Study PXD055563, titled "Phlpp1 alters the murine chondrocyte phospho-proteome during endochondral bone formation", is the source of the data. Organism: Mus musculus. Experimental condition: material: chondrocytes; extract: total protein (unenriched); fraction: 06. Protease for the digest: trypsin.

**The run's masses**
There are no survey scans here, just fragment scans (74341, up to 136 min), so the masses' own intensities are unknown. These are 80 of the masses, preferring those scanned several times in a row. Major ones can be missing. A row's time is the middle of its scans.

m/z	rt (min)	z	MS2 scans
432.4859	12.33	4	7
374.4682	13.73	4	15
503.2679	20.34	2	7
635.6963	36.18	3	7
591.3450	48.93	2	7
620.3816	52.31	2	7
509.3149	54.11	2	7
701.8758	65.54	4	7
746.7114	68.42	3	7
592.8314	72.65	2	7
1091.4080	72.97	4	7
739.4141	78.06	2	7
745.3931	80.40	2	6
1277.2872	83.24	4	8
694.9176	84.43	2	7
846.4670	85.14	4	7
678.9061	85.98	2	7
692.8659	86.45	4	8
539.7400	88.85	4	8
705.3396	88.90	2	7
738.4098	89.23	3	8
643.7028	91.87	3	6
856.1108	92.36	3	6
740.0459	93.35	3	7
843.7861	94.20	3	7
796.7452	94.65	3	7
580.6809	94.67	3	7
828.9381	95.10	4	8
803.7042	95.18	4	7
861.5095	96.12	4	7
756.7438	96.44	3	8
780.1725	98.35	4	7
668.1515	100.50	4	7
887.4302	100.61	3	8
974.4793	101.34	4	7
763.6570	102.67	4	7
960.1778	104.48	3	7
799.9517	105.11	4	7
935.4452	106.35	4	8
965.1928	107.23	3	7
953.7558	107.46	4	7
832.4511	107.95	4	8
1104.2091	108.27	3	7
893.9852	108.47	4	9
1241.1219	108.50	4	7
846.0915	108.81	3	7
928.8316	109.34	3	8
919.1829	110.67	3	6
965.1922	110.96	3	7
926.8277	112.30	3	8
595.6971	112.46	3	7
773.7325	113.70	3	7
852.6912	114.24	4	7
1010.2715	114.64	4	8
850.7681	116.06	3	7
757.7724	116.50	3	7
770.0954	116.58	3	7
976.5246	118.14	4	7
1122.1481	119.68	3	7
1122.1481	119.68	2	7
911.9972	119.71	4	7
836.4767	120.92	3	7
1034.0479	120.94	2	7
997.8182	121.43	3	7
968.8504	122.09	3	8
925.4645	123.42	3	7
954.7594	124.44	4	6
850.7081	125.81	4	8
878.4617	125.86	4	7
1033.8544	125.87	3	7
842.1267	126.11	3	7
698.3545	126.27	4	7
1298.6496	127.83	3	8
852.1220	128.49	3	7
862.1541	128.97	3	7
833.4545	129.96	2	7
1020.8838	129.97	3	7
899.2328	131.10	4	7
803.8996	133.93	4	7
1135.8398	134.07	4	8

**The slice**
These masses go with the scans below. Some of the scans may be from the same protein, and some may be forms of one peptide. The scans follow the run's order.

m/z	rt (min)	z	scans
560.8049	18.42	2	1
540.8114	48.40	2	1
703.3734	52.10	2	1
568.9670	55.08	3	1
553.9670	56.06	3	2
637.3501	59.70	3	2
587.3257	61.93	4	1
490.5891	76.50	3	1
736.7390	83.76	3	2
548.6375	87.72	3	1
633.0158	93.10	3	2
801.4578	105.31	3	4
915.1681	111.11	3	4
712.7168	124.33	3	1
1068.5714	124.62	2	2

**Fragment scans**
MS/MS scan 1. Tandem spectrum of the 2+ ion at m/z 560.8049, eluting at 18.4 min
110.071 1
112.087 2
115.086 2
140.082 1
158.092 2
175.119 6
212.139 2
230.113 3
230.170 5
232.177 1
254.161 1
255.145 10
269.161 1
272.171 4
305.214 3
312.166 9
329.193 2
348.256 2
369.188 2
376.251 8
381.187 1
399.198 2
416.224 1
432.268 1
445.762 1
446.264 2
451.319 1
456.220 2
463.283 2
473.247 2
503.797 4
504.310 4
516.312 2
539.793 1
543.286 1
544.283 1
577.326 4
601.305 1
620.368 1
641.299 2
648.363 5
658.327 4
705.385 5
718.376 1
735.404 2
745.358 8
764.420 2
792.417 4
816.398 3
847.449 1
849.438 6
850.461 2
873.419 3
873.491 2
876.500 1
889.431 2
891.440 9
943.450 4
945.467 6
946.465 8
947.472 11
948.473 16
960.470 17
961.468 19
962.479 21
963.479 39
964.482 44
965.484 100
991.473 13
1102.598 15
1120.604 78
Ions assigned: y1 +R at 175.119; y2 +P at 272.171; y3 +G at 329.193; y4 +S at 416.224; y5 +G at 473.247; y6 +A at 544.283; y7 +G at 601.305; y8 +G at 658.327; y9 +S at 745.358; b1 +[+304.2071]-A at 376.251; b2 +S at 463.283; b4 +GG at 577.326; b5 +A at 648.363; b6 +G at 705.385; b7 +S at 792.417; b8 +G at 849.438; y1-NH3 at 158.092; y2-H2O at 254.161; y2-NH3 at 255.145; y3-NH3 at 312.166; y4-NH3 at 399.198; y5-NH3 at 456.220; y8-NH3 at 641.299; a1 at 348.256; a5 at 620.368; a7 at 764.420; p at 1120.604; immonium R-NH3 at 112.087; tag ion at 305.214
Putative IDs: {"[+304.2071]-ASGGAGSGPR": "99%"}
Protein: SLAIN motif-containing protein 2 (Slain2, Q8CI08)

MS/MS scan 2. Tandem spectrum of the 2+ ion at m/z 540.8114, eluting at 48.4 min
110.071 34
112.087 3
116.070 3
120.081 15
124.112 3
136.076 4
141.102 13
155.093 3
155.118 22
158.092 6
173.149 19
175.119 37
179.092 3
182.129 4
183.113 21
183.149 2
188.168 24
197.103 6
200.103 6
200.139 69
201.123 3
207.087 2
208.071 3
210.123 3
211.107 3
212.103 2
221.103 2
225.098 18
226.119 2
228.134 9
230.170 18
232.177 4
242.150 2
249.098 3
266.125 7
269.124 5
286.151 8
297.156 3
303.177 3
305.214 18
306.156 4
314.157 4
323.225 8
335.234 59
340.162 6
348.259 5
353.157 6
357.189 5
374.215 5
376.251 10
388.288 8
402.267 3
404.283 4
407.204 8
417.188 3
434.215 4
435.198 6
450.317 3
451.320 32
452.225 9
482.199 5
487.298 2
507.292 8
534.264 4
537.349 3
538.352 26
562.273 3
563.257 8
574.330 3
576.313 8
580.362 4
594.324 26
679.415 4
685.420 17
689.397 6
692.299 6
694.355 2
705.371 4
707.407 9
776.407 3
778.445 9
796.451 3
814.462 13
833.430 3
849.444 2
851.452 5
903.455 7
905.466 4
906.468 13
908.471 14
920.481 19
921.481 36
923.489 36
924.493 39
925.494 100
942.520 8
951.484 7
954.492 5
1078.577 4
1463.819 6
Ions assigned: y1 +R at 175.119; y2 +Q at 303.177; y3 +A at 374.215; y4 +I at 487.298; y5 +S at 574.330; y6 +M at 705.371; b1 +[+304.2071]-A at 376.251; b2 +M at 507.292; b3 +S at 594.324; b4 +I at 707.407; b5 +A at 778.445; y1-NH3 at 158.092; y2-NH3 at 286.151; y3-NH3 at 357.189; b3-H2O at 576.313; b4-H2O at 689.397; a1 at 348.259; a4 at 679.415; immonium R-NH3 at 112.087; tag ion at 305.214
Putative IDs: {"[+304.2071]-AMSIAQR": "85%", "[+304.2071]-AMSLAQR": "5%"}
I/L variants: identical fragment masses.
Protein: Non-SMC condensin I complex, subunit G (Ncapg, E9PWG6)

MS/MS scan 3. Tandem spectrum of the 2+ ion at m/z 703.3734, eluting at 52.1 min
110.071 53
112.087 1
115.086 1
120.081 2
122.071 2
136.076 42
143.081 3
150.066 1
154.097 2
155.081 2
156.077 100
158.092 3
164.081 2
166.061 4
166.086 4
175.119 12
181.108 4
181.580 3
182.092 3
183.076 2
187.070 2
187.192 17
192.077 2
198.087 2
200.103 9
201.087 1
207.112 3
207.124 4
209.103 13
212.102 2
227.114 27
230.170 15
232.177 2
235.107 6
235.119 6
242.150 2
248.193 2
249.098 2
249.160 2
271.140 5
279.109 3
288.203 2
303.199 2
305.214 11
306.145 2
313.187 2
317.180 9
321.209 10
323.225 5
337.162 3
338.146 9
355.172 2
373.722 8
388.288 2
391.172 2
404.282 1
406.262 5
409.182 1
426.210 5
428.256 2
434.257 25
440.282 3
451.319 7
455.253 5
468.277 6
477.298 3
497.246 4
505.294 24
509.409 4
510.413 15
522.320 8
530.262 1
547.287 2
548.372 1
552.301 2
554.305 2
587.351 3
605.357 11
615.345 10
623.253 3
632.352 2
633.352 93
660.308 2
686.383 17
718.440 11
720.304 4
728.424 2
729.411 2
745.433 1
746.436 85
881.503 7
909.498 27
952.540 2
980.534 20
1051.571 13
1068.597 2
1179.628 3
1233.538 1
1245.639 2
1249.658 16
Ions assigned: y1 +H at 156.077; y2 +A at 227.114; y3 +Q at 355.172; y4 +A at 426.210; y5 +A at 497.246; y6 +Y at 660.308; b1 +[+304.2071]-E at 434.257; b2 +A at 505.294; b3 +Q at 633.352; b4 +L at 746.436; b5 +Y at 909.498; b6 +A at 980.534; b7 +A at 1051.571; b8 +Q at 1179.628; y2-H2O at 209.103; y3-H2O at 337.162; y3-NH3 at 338.146; y4-NH3 at 409.182; b3-H2O at 615.345; b4-H2O at 728.424; b4-NH3 at 729.411; a1 at 406.262; a2 at 477.298; a3 at 605.357; a4 at 718.440; a5 at 881.503; a6 at 952.540; internal-AA-CO at 115.086; internal-AA at 143.081; internal-AQ at 200.103; internal-YA-CO at 207.112; internal-YA at 235.107; internal-QL at 242.150; internal-AAQ at 271.140; internal-YAA at 306.145; internal-AQL at 313.187; immonium H at 110.071; immonium Y at 136.076; tag ion at 305.214
Putative IDs: {"[+304.2071]-EAQLYAAQAH": "99%"}
Protein: Nuclear autoantigenic sperm protein (Nasp, Q99MD9)

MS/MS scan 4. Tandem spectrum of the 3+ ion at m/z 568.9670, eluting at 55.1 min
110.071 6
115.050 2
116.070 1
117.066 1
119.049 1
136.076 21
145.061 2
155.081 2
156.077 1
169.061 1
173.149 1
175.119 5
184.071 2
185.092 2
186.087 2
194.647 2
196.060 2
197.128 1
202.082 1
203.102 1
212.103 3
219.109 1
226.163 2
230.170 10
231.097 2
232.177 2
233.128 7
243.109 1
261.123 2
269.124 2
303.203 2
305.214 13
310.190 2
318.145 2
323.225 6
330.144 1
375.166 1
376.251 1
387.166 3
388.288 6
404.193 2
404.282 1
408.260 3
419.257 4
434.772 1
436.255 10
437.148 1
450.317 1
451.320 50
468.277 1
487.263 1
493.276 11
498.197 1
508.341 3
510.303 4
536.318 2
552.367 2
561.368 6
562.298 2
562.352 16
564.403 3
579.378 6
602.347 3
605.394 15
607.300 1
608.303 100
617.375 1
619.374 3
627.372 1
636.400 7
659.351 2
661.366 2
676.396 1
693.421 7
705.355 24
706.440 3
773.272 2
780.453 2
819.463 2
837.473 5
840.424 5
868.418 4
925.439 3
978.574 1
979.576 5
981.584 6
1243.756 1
Ions assigned: y1 +K[+304.2071] at 451.320; y1^2 at 226.163; y2 +Q at 579.378; y3 +G at 636.400; y4 +G at 693.421; y5 +S at 780.453; y6 +G at 837.473; b1 +[+304.2071]-M at 436.255; b2 +G at 493.276; b3 +D at 608.303; b4 +P at 705.355; b5 +Y at 868.418; b6 +G at 925.439; y2-H2O at 561.368; y2-NH3 at 562.352; y3-NH3 at 619.374; y3-NH3^2 at 310.190; y4-NH3 at 676.396; y6-H2O at 819.463; a1 at 408.260; a5 at 840.424; internal-GG at 115.050; internal-GS-CO at 117.066; internal-GS at 145.061; internal-GSG-H2O at 184.071; internal-GQ at 186.087; internal-GSG at 202.082; internal-PY-CO at 233.128; internal-GGQ at 243.109; internal-PY at 261.123; internal-PYG at 318.145; immonium Y at 136.076; tag ion at 305.214
Putative IDs: {"[+304.2071]-MGDPYGSGGQK[+304.2071]": "99%"}
Protein: Splicing factor, proline- and glutamine-rich (Sfpq, Q8VIJ6)

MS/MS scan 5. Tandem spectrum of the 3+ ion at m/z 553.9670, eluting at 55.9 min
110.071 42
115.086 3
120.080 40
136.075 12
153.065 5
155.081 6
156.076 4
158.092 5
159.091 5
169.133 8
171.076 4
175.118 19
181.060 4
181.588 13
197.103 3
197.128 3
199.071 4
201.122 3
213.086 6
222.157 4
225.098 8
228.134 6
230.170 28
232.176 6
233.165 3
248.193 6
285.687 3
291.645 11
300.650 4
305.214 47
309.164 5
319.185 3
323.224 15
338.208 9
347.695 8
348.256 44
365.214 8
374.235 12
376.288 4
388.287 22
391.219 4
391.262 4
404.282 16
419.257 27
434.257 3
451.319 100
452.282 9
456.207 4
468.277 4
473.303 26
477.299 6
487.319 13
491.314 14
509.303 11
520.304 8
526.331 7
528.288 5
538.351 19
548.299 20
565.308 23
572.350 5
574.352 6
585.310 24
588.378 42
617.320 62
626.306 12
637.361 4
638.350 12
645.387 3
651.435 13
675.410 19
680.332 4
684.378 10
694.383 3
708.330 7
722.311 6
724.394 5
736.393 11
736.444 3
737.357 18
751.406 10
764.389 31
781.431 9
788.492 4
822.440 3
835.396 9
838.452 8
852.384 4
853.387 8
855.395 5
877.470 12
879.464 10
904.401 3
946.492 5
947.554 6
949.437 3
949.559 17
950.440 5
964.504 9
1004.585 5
Ions assigned: nothing assigned
Putative IDs: none found

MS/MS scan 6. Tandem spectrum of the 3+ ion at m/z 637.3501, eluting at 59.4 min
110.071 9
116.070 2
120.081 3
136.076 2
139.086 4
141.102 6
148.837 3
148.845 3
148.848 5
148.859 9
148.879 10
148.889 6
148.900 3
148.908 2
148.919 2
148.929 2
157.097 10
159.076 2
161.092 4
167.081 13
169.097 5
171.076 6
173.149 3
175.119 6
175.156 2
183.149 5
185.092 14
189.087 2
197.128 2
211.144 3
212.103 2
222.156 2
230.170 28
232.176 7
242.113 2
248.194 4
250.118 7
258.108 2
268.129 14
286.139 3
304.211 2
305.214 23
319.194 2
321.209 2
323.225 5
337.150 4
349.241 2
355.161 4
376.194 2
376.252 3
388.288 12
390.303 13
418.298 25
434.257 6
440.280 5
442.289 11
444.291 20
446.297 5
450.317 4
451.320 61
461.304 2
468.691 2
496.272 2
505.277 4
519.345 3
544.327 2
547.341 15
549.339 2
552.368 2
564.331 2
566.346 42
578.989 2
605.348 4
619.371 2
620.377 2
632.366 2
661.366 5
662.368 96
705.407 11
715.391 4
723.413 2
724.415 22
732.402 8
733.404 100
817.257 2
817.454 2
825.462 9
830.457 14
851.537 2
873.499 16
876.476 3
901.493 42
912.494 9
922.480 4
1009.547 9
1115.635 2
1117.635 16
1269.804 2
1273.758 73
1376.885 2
Ions assigned: y1 +K[+304.2071] at 451.320; y2 +D at 566.346; y3^2 +A at 319.194; y4 +S at 724.415; y5 +T at 825.462; y6 +S at 912.494; y7 +P at 1009.547; y7^2 at 505.277; b1 +[+304.2071]-I at 418.298; b2 +E at 547.341; b3 +D at 662.368; b4 +A at 733.404; b5 +P at 830.457; b6 +A at 901.493; y3-H2O at 619.371; y7-H2O^2 at 496.272; b4-H2O at 715.391; a1 at 390.303; a2 at 519.345; a4 at 705.407; a6 at 873.499; internal-AP-CO at 141.102; internal-PS-CO at 157.097; internal-SA at 159.076; internal-ST-CO at 161.092; internal-PS-H2O at 167.081; internal-AP at 169.097; internal-ST-H2O at 171.076; internal-PS at 185.092; internal-ST at 189.087; internal-PST-H2O at 268.129; internal-PST at 286.139; internal-DAPA at 355.161; tag ion at 305.214
Putative IDs: {"[+304.2071]-IEDAPAPSTSADK[+304.2071]": "99%"}
Protein: Nuclear autoantigenic sperm protein (Nasp, Q99MD9)

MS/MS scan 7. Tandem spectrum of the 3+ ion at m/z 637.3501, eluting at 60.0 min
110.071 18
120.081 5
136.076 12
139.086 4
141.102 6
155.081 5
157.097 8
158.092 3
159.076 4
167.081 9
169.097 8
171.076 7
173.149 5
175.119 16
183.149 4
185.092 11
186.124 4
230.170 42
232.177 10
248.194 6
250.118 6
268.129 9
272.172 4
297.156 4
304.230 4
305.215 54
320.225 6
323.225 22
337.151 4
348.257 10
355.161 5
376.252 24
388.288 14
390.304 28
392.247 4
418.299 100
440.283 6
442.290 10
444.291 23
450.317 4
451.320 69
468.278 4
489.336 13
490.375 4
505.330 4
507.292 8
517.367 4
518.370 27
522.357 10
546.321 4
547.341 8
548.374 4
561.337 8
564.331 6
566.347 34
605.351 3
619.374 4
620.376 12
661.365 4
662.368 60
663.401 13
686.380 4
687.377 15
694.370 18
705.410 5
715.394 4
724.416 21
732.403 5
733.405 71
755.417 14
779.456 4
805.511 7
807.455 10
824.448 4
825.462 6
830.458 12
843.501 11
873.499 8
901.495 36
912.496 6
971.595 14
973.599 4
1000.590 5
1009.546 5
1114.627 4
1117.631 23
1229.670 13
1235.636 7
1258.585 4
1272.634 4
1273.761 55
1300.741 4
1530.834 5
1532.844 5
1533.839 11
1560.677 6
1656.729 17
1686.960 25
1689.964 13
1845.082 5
The same precursor as scan 6. The peaks in common include that scan's b5, b6, y1, y2, y4, y5, y6 and y7.
Ions assigned: y1 +K[+304.2071] at 451.320; y2 +D at 566.347; y4 +SA at 724.416; y5 +T at 825.462; y6 +S at 912.496; y7 +P at 1009.546; b1 +[+304.2071]-I at 418.299; b2 +E at 547.341; b3 +D at 662.368; b4 +A at 733.405; b5 +P at 830.458; b6 +A at 901.495; y3-H2O at 619.374; y5-H2O at 807.455; b4-H2O at 715.394; a1 at 390.304; a4 at 705.410; a6 at 873.499; internal-DAPA at 355.161; tag ion at 305.215
Putative IDs: {"[+304.2071]-IEDAPAPSTSADK[+304.2071]": "99%"}
Protein: Nuclear autoantigenic sperm protein (Nasp, Q99MD9)

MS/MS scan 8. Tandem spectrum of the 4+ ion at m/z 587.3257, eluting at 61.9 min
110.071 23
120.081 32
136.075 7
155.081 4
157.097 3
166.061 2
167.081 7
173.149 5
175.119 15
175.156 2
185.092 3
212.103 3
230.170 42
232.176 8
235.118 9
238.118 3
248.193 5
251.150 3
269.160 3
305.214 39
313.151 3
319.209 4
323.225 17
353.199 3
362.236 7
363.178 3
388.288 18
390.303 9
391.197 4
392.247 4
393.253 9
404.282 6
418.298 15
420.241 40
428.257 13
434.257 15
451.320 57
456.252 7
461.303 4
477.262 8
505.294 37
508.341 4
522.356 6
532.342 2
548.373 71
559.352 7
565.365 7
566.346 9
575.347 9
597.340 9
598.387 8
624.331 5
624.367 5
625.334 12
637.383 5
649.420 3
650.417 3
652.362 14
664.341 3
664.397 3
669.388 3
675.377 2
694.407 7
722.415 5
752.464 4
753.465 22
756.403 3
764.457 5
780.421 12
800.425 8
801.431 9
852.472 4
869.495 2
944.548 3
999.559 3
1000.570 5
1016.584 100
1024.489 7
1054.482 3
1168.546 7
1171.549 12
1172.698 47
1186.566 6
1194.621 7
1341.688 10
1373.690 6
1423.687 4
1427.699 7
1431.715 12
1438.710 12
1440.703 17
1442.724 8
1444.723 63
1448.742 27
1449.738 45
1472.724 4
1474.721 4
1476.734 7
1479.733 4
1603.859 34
Ions assigned: y1 +K[+304.2071] at 451.320; y2 +A at 522.356; y3 +Q at 650.417; y4 +N at 764.457; b1 +[+304.2071]-E at 434.257; b2 +A at 505.294; b3 +F at 652.362; b4 +Q at 780.421; a3 at 624.367; immonium H at 110.071; immonium F at 120.081; tag ion at 305.214
Putative IDs: {"[+304.2071]-EAFQLAQQPHQNQAK[+304.2071]": "90%"}
Protein: Non-SMC condensin I complex, subunit G (Ncapg, E9PWG6)

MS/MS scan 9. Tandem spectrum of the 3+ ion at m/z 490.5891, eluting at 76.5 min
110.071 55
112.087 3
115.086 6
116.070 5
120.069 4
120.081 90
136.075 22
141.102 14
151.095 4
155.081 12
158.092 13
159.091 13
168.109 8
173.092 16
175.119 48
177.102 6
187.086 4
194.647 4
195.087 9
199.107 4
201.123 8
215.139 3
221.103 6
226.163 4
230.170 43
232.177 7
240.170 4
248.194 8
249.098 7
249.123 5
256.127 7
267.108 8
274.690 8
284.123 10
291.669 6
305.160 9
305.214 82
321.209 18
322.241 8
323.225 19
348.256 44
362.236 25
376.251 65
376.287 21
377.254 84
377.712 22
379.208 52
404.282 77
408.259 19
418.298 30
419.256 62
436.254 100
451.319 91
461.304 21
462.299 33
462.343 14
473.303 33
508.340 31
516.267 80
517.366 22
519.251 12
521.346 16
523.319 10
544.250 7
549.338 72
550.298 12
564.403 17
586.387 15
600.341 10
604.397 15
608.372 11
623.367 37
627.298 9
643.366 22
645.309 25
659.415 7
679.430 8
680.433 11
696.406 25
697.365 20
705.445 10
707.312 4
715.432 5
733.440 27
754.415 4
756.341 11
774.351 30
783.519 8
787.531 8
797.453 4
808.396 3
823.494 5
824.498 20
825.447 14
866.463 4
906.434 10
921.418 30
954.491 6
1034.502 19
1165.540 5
Ions assigned: nothing assigned
Putative IDs: unknown

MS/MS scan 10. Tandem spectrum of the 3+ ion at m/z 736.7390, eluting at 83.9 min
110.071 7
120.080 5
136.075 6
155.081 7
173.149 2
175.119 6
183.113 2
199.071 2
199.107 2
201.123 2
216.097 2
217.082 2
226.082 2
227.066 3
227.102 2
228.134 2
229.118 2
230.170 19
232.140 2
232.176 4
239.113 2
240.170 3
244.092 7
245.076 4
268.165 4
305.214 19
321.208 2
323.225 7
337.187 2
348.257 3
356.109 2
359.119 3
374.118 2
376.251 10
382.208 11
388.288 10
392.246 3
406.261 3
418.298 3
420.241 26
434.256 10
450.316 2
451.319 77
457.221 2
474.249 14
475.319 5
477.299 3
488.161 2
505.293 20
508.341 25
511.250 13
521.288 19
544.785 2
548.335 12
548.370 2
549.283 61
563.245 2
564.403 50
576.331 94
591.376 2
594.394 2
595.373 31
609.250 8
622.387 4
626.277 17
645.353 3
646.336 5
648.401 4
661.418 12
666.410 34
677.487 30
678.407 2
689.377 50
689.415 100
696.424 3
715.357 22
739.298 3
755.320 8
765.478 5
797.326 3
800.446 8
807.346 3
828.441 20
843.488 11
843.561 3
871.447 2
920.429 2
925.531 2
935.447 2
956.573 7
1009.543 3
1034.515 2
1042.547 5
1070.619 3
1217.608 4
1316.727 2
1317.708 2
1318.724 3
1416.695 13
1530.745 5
Ions assigned: y1 +K[+304.2071] at 451.319; y2 +G at 508.341; y3 +S at 595.373; y4 +A at 666.410; y5 +V at 765.478; y7 +DE at 1009.543; b1 +[+304.2071]-E at 434.256; b2 +A at 505.293; b3 +A at 576.331; b4 +I at 689.415; b6 +PG at 843.488; b7 +L at 956.573; b8 +N at 1070.619; y4-H2O at 648.401; a1 at 406.261; a2 at 477.299; a3 at 548.335; a4 at 661.418; internal-PG at 155.081; internal-EV-CO at 201.123; internal-ASG at 216.097; internal-ED-CO at 217.082; internal-NE-H2O at 226.082; internal-ED-H2O at 227.066; internal-LN at 228.134; internal-EV at 229.118; internal-NE at 244.092; internal-ED at 245.076; internal-IPG at 268.165; internal-EDE-H2O at 356.109; internal-NED at 359.119; internal-EDE at 374.118; internal-PGLN at 382.208; internal-NEDE at 488.161; internal-PGLNE at 511.250; internal-PGLNED at 626.277; tag ion at 305.214
Putative IDs: {"[+304.2071]-EAAIPGLNEDEVASGK[+304.2071]": "99%"}
Protein: Nuclear autoantigenic sperm protein (Nasp, Q99MD9)

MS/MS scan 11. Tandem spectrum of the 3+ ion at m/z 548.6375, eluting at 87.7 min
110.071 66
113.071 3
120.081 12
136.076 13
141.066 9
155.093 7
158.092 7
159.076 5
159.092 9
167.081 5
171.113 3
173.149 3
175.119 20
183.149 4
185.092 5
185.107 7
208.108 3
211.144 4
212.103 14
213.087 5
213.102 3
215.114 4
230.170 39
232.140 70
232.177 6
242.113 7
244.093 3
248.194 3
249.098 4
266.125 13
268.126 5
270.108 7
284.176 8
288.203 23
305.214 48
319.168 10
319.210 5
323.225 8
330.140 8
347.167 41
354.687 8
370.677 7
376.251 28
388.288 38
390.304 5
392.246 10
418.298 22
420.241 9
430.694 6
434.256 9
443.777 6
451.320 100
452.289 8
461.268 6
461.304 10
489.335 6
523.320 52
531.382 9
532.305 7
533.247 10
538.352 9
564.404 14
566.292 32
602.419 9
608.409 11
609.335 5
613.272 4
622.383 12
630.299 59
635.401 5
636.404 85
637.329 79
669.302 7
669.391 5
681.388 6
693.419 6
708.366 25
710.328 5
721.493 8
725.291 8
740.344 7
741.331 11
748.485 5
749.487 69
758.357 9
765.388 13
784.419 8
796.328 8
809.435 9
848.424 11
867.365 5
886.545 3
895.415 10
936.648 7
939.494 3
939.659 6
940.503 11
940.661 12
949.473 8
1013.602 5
Ions assigned: y1 +R at 175.119; y2 +G at 232.140; y3 +N[+0.9840] at 347.167; y4 +W at 533.247; y5 +P at 630.299; y6 +Q at 758.357; y7 +H at 895.415; b1 +[+304.2071]-A at 376.251; b2 +F at 523.320; b3 +L at 636.404; b4 +L at 749.487; b5 +H at 886.545; b5^2 at 443.777; y1-NH3 at 158.092; y2-NH3 at 215.114; y3-NH3 at 330.140; y5-NH3 at 613.272; y6-NH3 at 741.331; a3 at 608.409; a4 at 721.493; immonium H at 110.071; immonium F at 120.081; immonium W at 159.092; tag ion at 305.214
Putative IDs: {"[+304.2071]-AFLLHQPWN[+0.9840]GR": "99%"}
Protein: WD repeat-containing protein 11 (Wdr11, Q8K1X1)

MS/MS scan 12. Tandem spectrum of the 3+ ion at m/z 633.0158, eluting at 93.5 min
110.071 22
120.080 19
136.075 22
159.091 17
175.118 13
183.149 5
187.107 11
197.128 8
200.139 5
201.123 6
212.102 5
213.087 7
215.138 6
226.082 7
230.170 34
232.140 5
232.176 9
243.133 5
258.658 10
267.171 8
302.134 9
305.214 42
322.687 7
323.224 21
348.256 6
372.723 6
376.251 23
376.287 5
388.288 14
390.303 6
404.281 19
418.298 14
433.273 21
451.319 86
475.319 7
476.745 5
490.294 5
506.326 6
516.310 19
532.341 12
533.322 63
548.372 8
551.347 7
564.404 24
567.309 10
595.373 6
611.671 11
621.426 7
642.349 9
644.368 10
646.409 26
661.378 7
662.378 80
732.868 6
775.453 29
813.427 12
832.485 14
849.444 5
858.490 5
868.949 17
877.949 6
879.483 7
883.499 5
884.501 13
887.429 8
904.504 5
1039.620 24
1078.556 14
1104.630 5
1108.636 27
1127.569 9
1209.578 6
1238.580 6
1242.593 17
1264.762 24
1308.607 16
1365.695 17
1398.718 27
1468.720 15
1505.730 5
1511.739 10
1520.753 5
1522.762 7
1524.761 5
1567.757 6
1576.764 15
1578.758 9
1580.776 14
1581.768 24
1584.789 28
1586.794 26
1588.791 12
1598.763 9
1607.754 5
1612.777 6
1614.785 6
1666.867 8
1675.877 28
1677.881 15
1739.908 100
Ions assigned: nothing assigned
Putative IDs: unknown

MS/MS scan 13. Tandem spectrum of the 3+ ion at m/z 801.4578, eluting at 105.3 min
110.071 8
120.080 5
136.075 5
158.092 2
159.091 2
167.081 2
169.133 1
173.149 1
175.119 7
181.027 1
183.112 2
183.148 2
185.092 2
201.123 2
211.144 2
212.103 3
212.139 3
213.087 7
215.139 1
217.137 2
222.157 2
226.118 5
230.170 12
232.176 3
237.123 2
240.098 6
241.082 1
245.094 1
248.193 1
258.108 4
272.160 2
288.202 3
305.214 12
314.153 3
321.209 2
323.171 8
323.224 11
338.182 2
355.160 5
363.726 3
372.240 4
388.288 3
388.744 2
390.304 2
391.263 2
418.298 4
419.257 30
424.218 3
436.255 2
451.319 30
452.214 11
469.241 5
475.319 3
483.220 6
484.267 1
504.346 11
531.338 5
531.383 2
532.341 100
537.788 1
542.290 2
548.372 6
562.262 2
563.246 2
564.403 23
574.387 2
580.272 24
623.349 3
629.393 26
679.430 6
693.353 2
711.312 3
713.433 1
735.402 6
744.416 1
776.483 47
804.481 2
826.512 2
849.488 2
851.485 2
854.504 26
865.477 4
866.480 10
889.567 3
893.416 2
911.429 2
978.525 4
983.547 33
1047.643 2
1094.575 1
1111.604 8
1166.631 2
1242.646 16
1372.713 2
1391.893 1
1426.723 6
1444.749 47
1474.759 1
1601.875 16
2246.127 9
Ions assigned: y1 +K[+304.2071] at 451.319; y2 +I at 564.403; y3 +D at 679.430; y4 +P at 776.483; y4^2 at 388.744; y5 +L at 889.567; y7 +SA at 1047.643; b1 +[+304.2071]-N at 419.257; b2 +L at 532.341; b3 +P at 629.393; b5 +PQ at 854.504; b6 +E at 983.547; b7 +Q at 1111.604; b8 +M at 1242.646; b7-NH3 at 1094.575; a1 at 391.263; a2 at 504.346; a5 at 826.512; internal-IS-H2O at 183.112; internal-LP-CO at 183.148; internal-PD-CO at 185.092; internal-IS at 201.123; internal-LP at 211.144; internal-PD at 213.087; internal-PQ at 226.118; internal-QE-H2O at 240.098; internal-QE at 258.108; internal-ISA at 272.160; internal-PPQ at 323.171; internal-PQE at 355.160; internal-LPPQ at 436.255; internal-PPQE at 452.214; internal-PQEQ at 483.220; internal-PPQEQ at 580.272; internal-PPQEQM at 711.312; tag ion at 305.214
Putative IDs: {"[+304.2071]-NLPPQEQMISALPDIK[+304.2071]": "99%"}
Protein: Protein phosphatase 1G (Ppm1g, Q61074)

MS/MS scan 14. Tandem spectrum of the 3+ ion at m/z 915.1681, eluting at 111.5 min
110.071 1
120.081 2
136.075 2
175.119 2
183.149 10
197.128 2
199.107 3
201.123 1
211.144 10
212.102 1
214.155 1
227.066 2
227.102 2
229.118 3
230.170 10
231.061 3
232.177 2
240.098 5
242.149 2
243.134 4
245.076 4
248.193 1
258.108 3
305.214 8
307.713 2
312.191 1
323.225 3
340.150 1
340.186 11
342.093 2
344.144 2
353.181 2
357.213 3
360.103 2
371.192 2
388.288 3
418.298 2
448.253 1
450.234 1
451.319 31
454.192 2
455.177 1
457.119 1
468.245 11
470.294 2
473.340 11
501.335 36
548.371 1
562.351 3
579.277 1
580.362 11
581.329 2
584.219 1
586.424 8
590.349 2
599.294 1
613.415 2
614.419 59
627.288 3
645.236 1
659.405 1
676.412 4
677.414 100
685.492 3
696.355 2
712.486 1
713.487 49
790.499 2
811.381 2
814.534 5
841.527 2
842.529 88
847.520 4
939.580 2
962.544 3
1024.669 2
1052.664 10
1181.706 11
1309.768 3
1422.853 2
Ions assigned: y1 +K[+304.2071] at 451.319; y2 +E at 580.362; y3 +P at 677.414; y4 +L at 790.499; y5 +G at 847.520; y6 +D at 962.544; b2 +[+304.2071]-PV at 501.335; b3 +I at 614.419; b4 +V at 713.487; b5 +E at 842.529; b6 +P at 939.580; b7 +L at 1052.664; b8 +E at 1181.706; b9 +Q at 1309.768; b10 +L at 1422.853; y2-H2O at 562.351; y3-H2O at 659.405; a2 at 473.340; a3 at 586.424; a4 at 685.492; a5 at 814.534; a7 at 1024.669; internal-PL-CO at 183.149; internal-EP-CO at 199.107; internal-VE-CO at 201.123; internal-PL at 211.144; internal-QL-CO at 214.155; internal-DE-H2O at 227.066; internal-EP at 227.102; internal-VE at 229.118; internal-DD at 231.061; internal-EQ-H2O at 240.098; internal-QL at 242.149; internal-LE at 243.134; internal-DE at 245.076; internal-EQ at 258.108; internal-EPL at 340.186; internal-DDE-H2O at 342.093; internal-LDD at 344.144; internal-LEQ-H2O at 353.181; internal-DDE at 360.103; internal-LEQ at 371.192; internal-PLEQ at 468.245; internal-PLEQL at 581.329; internal-PLEQLD at 696.355; tag ion at 305.214
Putative IDs: {"[+304.2071]-PVIVEPLEQLDDEDGLPEK[+304.2071]": "99%"}
Protein: Splicing factor, proline- and glutamine-rich (Sfpq, Q8VIJ6)

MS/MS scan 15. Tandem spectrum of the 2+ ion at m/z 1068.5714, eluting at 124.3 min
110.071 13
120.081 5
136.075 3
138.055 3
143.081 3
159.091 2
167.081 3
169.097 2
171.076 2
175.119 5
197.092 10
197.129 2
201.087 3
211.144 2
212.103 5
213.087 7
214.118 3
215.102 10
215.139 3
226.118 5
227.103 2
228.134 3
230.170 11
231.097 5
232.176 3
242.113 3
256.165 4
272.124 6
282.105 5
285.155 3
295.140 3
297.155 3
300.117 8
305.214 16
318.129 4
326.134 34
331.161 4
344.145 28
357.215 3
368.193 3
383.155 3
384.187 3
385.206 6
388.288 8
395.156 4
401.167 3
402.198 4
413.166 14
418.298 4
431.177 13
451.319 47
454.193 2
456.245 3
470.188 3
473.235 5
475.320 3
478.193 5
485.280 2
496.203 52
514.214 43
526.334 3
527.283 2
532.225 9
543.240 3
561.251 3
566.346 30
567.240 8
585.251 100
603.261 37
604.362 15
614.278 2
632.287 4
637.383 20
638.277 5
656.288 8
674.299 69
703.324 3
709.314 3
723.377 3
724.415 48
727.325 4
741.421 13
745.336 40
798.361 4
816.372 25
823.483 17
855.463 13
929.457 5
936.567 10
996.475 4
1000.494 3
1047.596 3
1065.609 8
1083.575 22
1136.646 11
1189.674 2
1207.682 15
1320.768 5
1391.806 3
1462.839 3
Ions assigned: y1 +K[+304.2071] at 451.319; y2 +D at 566.346; y3 +A at 637.383; y4 +S at 724.415; y5 +V at 823.483; y6 +L at 936.567; y7 +E at 1065.609; y8 +A at 1136.646; y9 +A at 1207.682; y10 +I at 1320.768; y11 +A at 1391.806; y12 +A at 1462.839; b2 +[+42.0106]-AT at 215.102; b3 +E at 344.145; b4 +S at 431.177; b5 +T at 532.225; b6 +A at 603.261; b7 +A at 674.299; b8 +A at 745.336; b9 +A at 816.372; b10 +I at 929.457; b11 +A at 1000.494; y7-H2O at 1047.596; y9-H2O at 1189.674; b2-H2O at 197.092; b3-H2O at 326.134; b4-H2O at 413.166; b5-H2O at 514.214; b6-H2O at 585.251; b7-H2O at 656.288; b8-H2O at 727.325; b9-H2O at 798.361; internal-AA at 143.081; internal-AE at 201.087; internal-TE-H2O at 213.087; internal-AAA at 214.118; internal-TE at 231.097; internal-AAI at 256.165; internal-AAE at 272.124; internal-AAAA at 285.155; internal-TES-H2O at 300.117; internal-TES at 318.129; internal-STAA at 331.161; internal-IAAE at 385.206; tag ion at 305.214
Putative IDs: {"[+42.0106]-ATESTAAAAIAAELVSADK[+304.2071]": "99%"}
Protein: Nuclear autoantigenic sperm protein (Nasp, Q99MD9)

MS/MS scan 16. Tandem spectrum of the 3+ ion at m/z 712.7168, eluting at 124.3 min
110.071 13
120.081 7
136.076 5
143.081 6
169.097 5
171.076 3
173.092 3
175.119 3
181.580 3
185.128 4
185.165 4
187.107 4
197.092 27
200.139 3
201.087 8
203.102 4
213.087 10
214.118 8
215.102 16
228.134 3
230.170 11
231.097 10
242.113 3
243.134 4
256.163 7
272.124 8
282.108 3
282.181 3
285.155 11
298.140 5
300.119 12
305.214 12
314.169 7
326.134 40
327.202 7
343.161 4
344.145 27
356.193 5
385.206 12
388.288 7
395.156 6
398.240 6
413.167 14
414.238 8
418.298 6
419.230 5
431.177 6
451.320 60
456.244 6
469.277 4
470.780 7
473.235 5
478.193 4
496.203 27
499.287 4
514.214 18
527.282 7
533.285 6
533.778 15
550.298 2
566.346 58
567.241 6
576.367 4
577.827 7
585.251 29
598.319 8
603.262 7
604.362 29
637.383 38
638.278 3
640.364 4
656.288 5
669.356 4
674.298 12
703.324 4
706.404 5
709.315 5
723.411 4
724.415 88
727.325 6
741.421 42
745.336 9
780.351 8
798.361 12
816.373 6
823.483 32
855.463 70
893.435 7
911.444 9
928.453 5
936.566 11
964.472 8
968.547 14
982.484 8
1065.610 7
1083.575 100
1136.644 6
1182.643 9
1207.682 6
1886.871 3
The same neutral mass as scan 15, in a different charge state and at about the same time. The peaks in common include that scan's y2, y3, y4, y5, y6, y7, y8 and y9.
Ions assigned: y1 +K[+304.2071] at 451.320; y2 +D at 566.346; y3 +A at 637.383; y4 +S at 724.415; y5 +V at 823.483; y6 +L at 936.566; y7 +E at 1065.610; y8 +A at 1136.644; y9 +A at 1207.682; b2 +[+42.0106]-AT at 215.102; b3 +E at 344.145; b4 +S at 431.177; b6 +TA at 603.262; b7 +A at 674.298; b8 +A at 745.336; b9 +A at 816.373; y4-H2O at 706.404; y12-NH3^2 at 723.411; b2-H2O at 197.092; b3-H2O at 326.134; b4-H2O at 413.167; b5-H2O at 514.214; b6-H2O at 585.251; b7-H2O at 656.288; b8-H2O at 727.325; b9-H2O at 798.361; b10-H2O at 911.444; b11-H2O at 982.484; a2 at 187.107; internal-AA at 143.081; internal-TA at 173.092; internal-AI at 185.128; internal-AE at 201.087; internal-TE-CO at 203.102; internal-TE-H2O at 213.087; internal-AAA at 214.118; internal-TE at 231.097; internal-EL at 243.134; internal-AAI at 256.163; internal-AAE at 272.124; internal-AAAA at 285.155; internal-AEL at 314.169; internal-AAAI at 327.202; internal-IAAE at 385.206; tag ion at 305.214
Putative IDs: {"[+42.0106]-ATESTAAAAIAAELVSADK[+304.2071]": "99%"}
Protein: Nuclear autoantigenic sperm protein (Nasp, Q99MD9)

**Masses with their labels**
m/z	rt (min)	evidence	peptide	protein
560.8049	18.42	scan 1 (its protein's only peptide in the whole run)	[+304.2071]-ASGGAGSGPR	Slain2 (rests on one peptide)
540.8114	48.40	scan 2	[+304.2071]-AMSIAQR	Ncapg
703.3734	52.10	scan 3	[+304.2071]-EAQLYAAQAH	Nasp
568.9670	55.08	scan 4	[+304.2071]-MGDPYGSGGQK[+304.2071]	Sfpq
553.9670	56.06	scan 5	unassigned	-
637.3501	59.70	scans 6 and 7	[+304.2071]-IEDAPAPSTSADK[+304.2071]	Nasp
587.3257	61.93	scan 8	[+304.2071]-EAFQLAQQPHQNQAK[+304.2071]	Ncapg
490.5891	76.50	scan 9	unassigned	-
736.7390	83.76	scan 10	[+304.2071]-EAAIPGLNEDEVASGK[+304.2071]	Nasp
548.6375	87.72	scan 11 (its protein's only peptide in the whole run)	[+304.2071]-AFLLHQPWN[+0.9840]GR	Wdr11 (rests on one peptide)
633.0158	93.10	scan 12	unassigned	-
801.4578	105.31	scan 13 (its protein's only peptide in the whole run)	[+304.2071]-NLPPQEQMISALPDIK[+304.2071]	Ppm1g (rests on one peptide)
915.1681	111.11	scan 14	[+304.2071]-PVIVEPLEQLDDEDGLPEK[+304.2071]	Sfpq
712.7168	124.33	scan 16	[+42.0106]-ATESTAAAAIAAELVSADK[+304.2071]	Nasp
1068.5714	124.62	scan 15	[+42.0106]-ATESTAAAAIAAELVSADK[+304.2071]	Nasp

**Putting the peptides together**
- Scans 2 and 8: 2 peptides of Non-SMC condensin I complex, subunit G (Ncapg, E9PWG6). These scans cover residues 12-26 and 240-246 of its 1004 residues.
- Scans 3, 6, 7, 10, 15 and 16: 4 peptides of Nuclear autoantigenic sperm protein (Nasp, Q99MD9). These scans cover residues 2-33, 214-229 and 522-531 of its 773 residues.
- Scans 4 and 14: 2 peptides of Splicing factor, proline- and glutamine-rich (Sfpq, Q8VIJ6). These scans cover residues 436-454 and 612-622 of its 699 residues.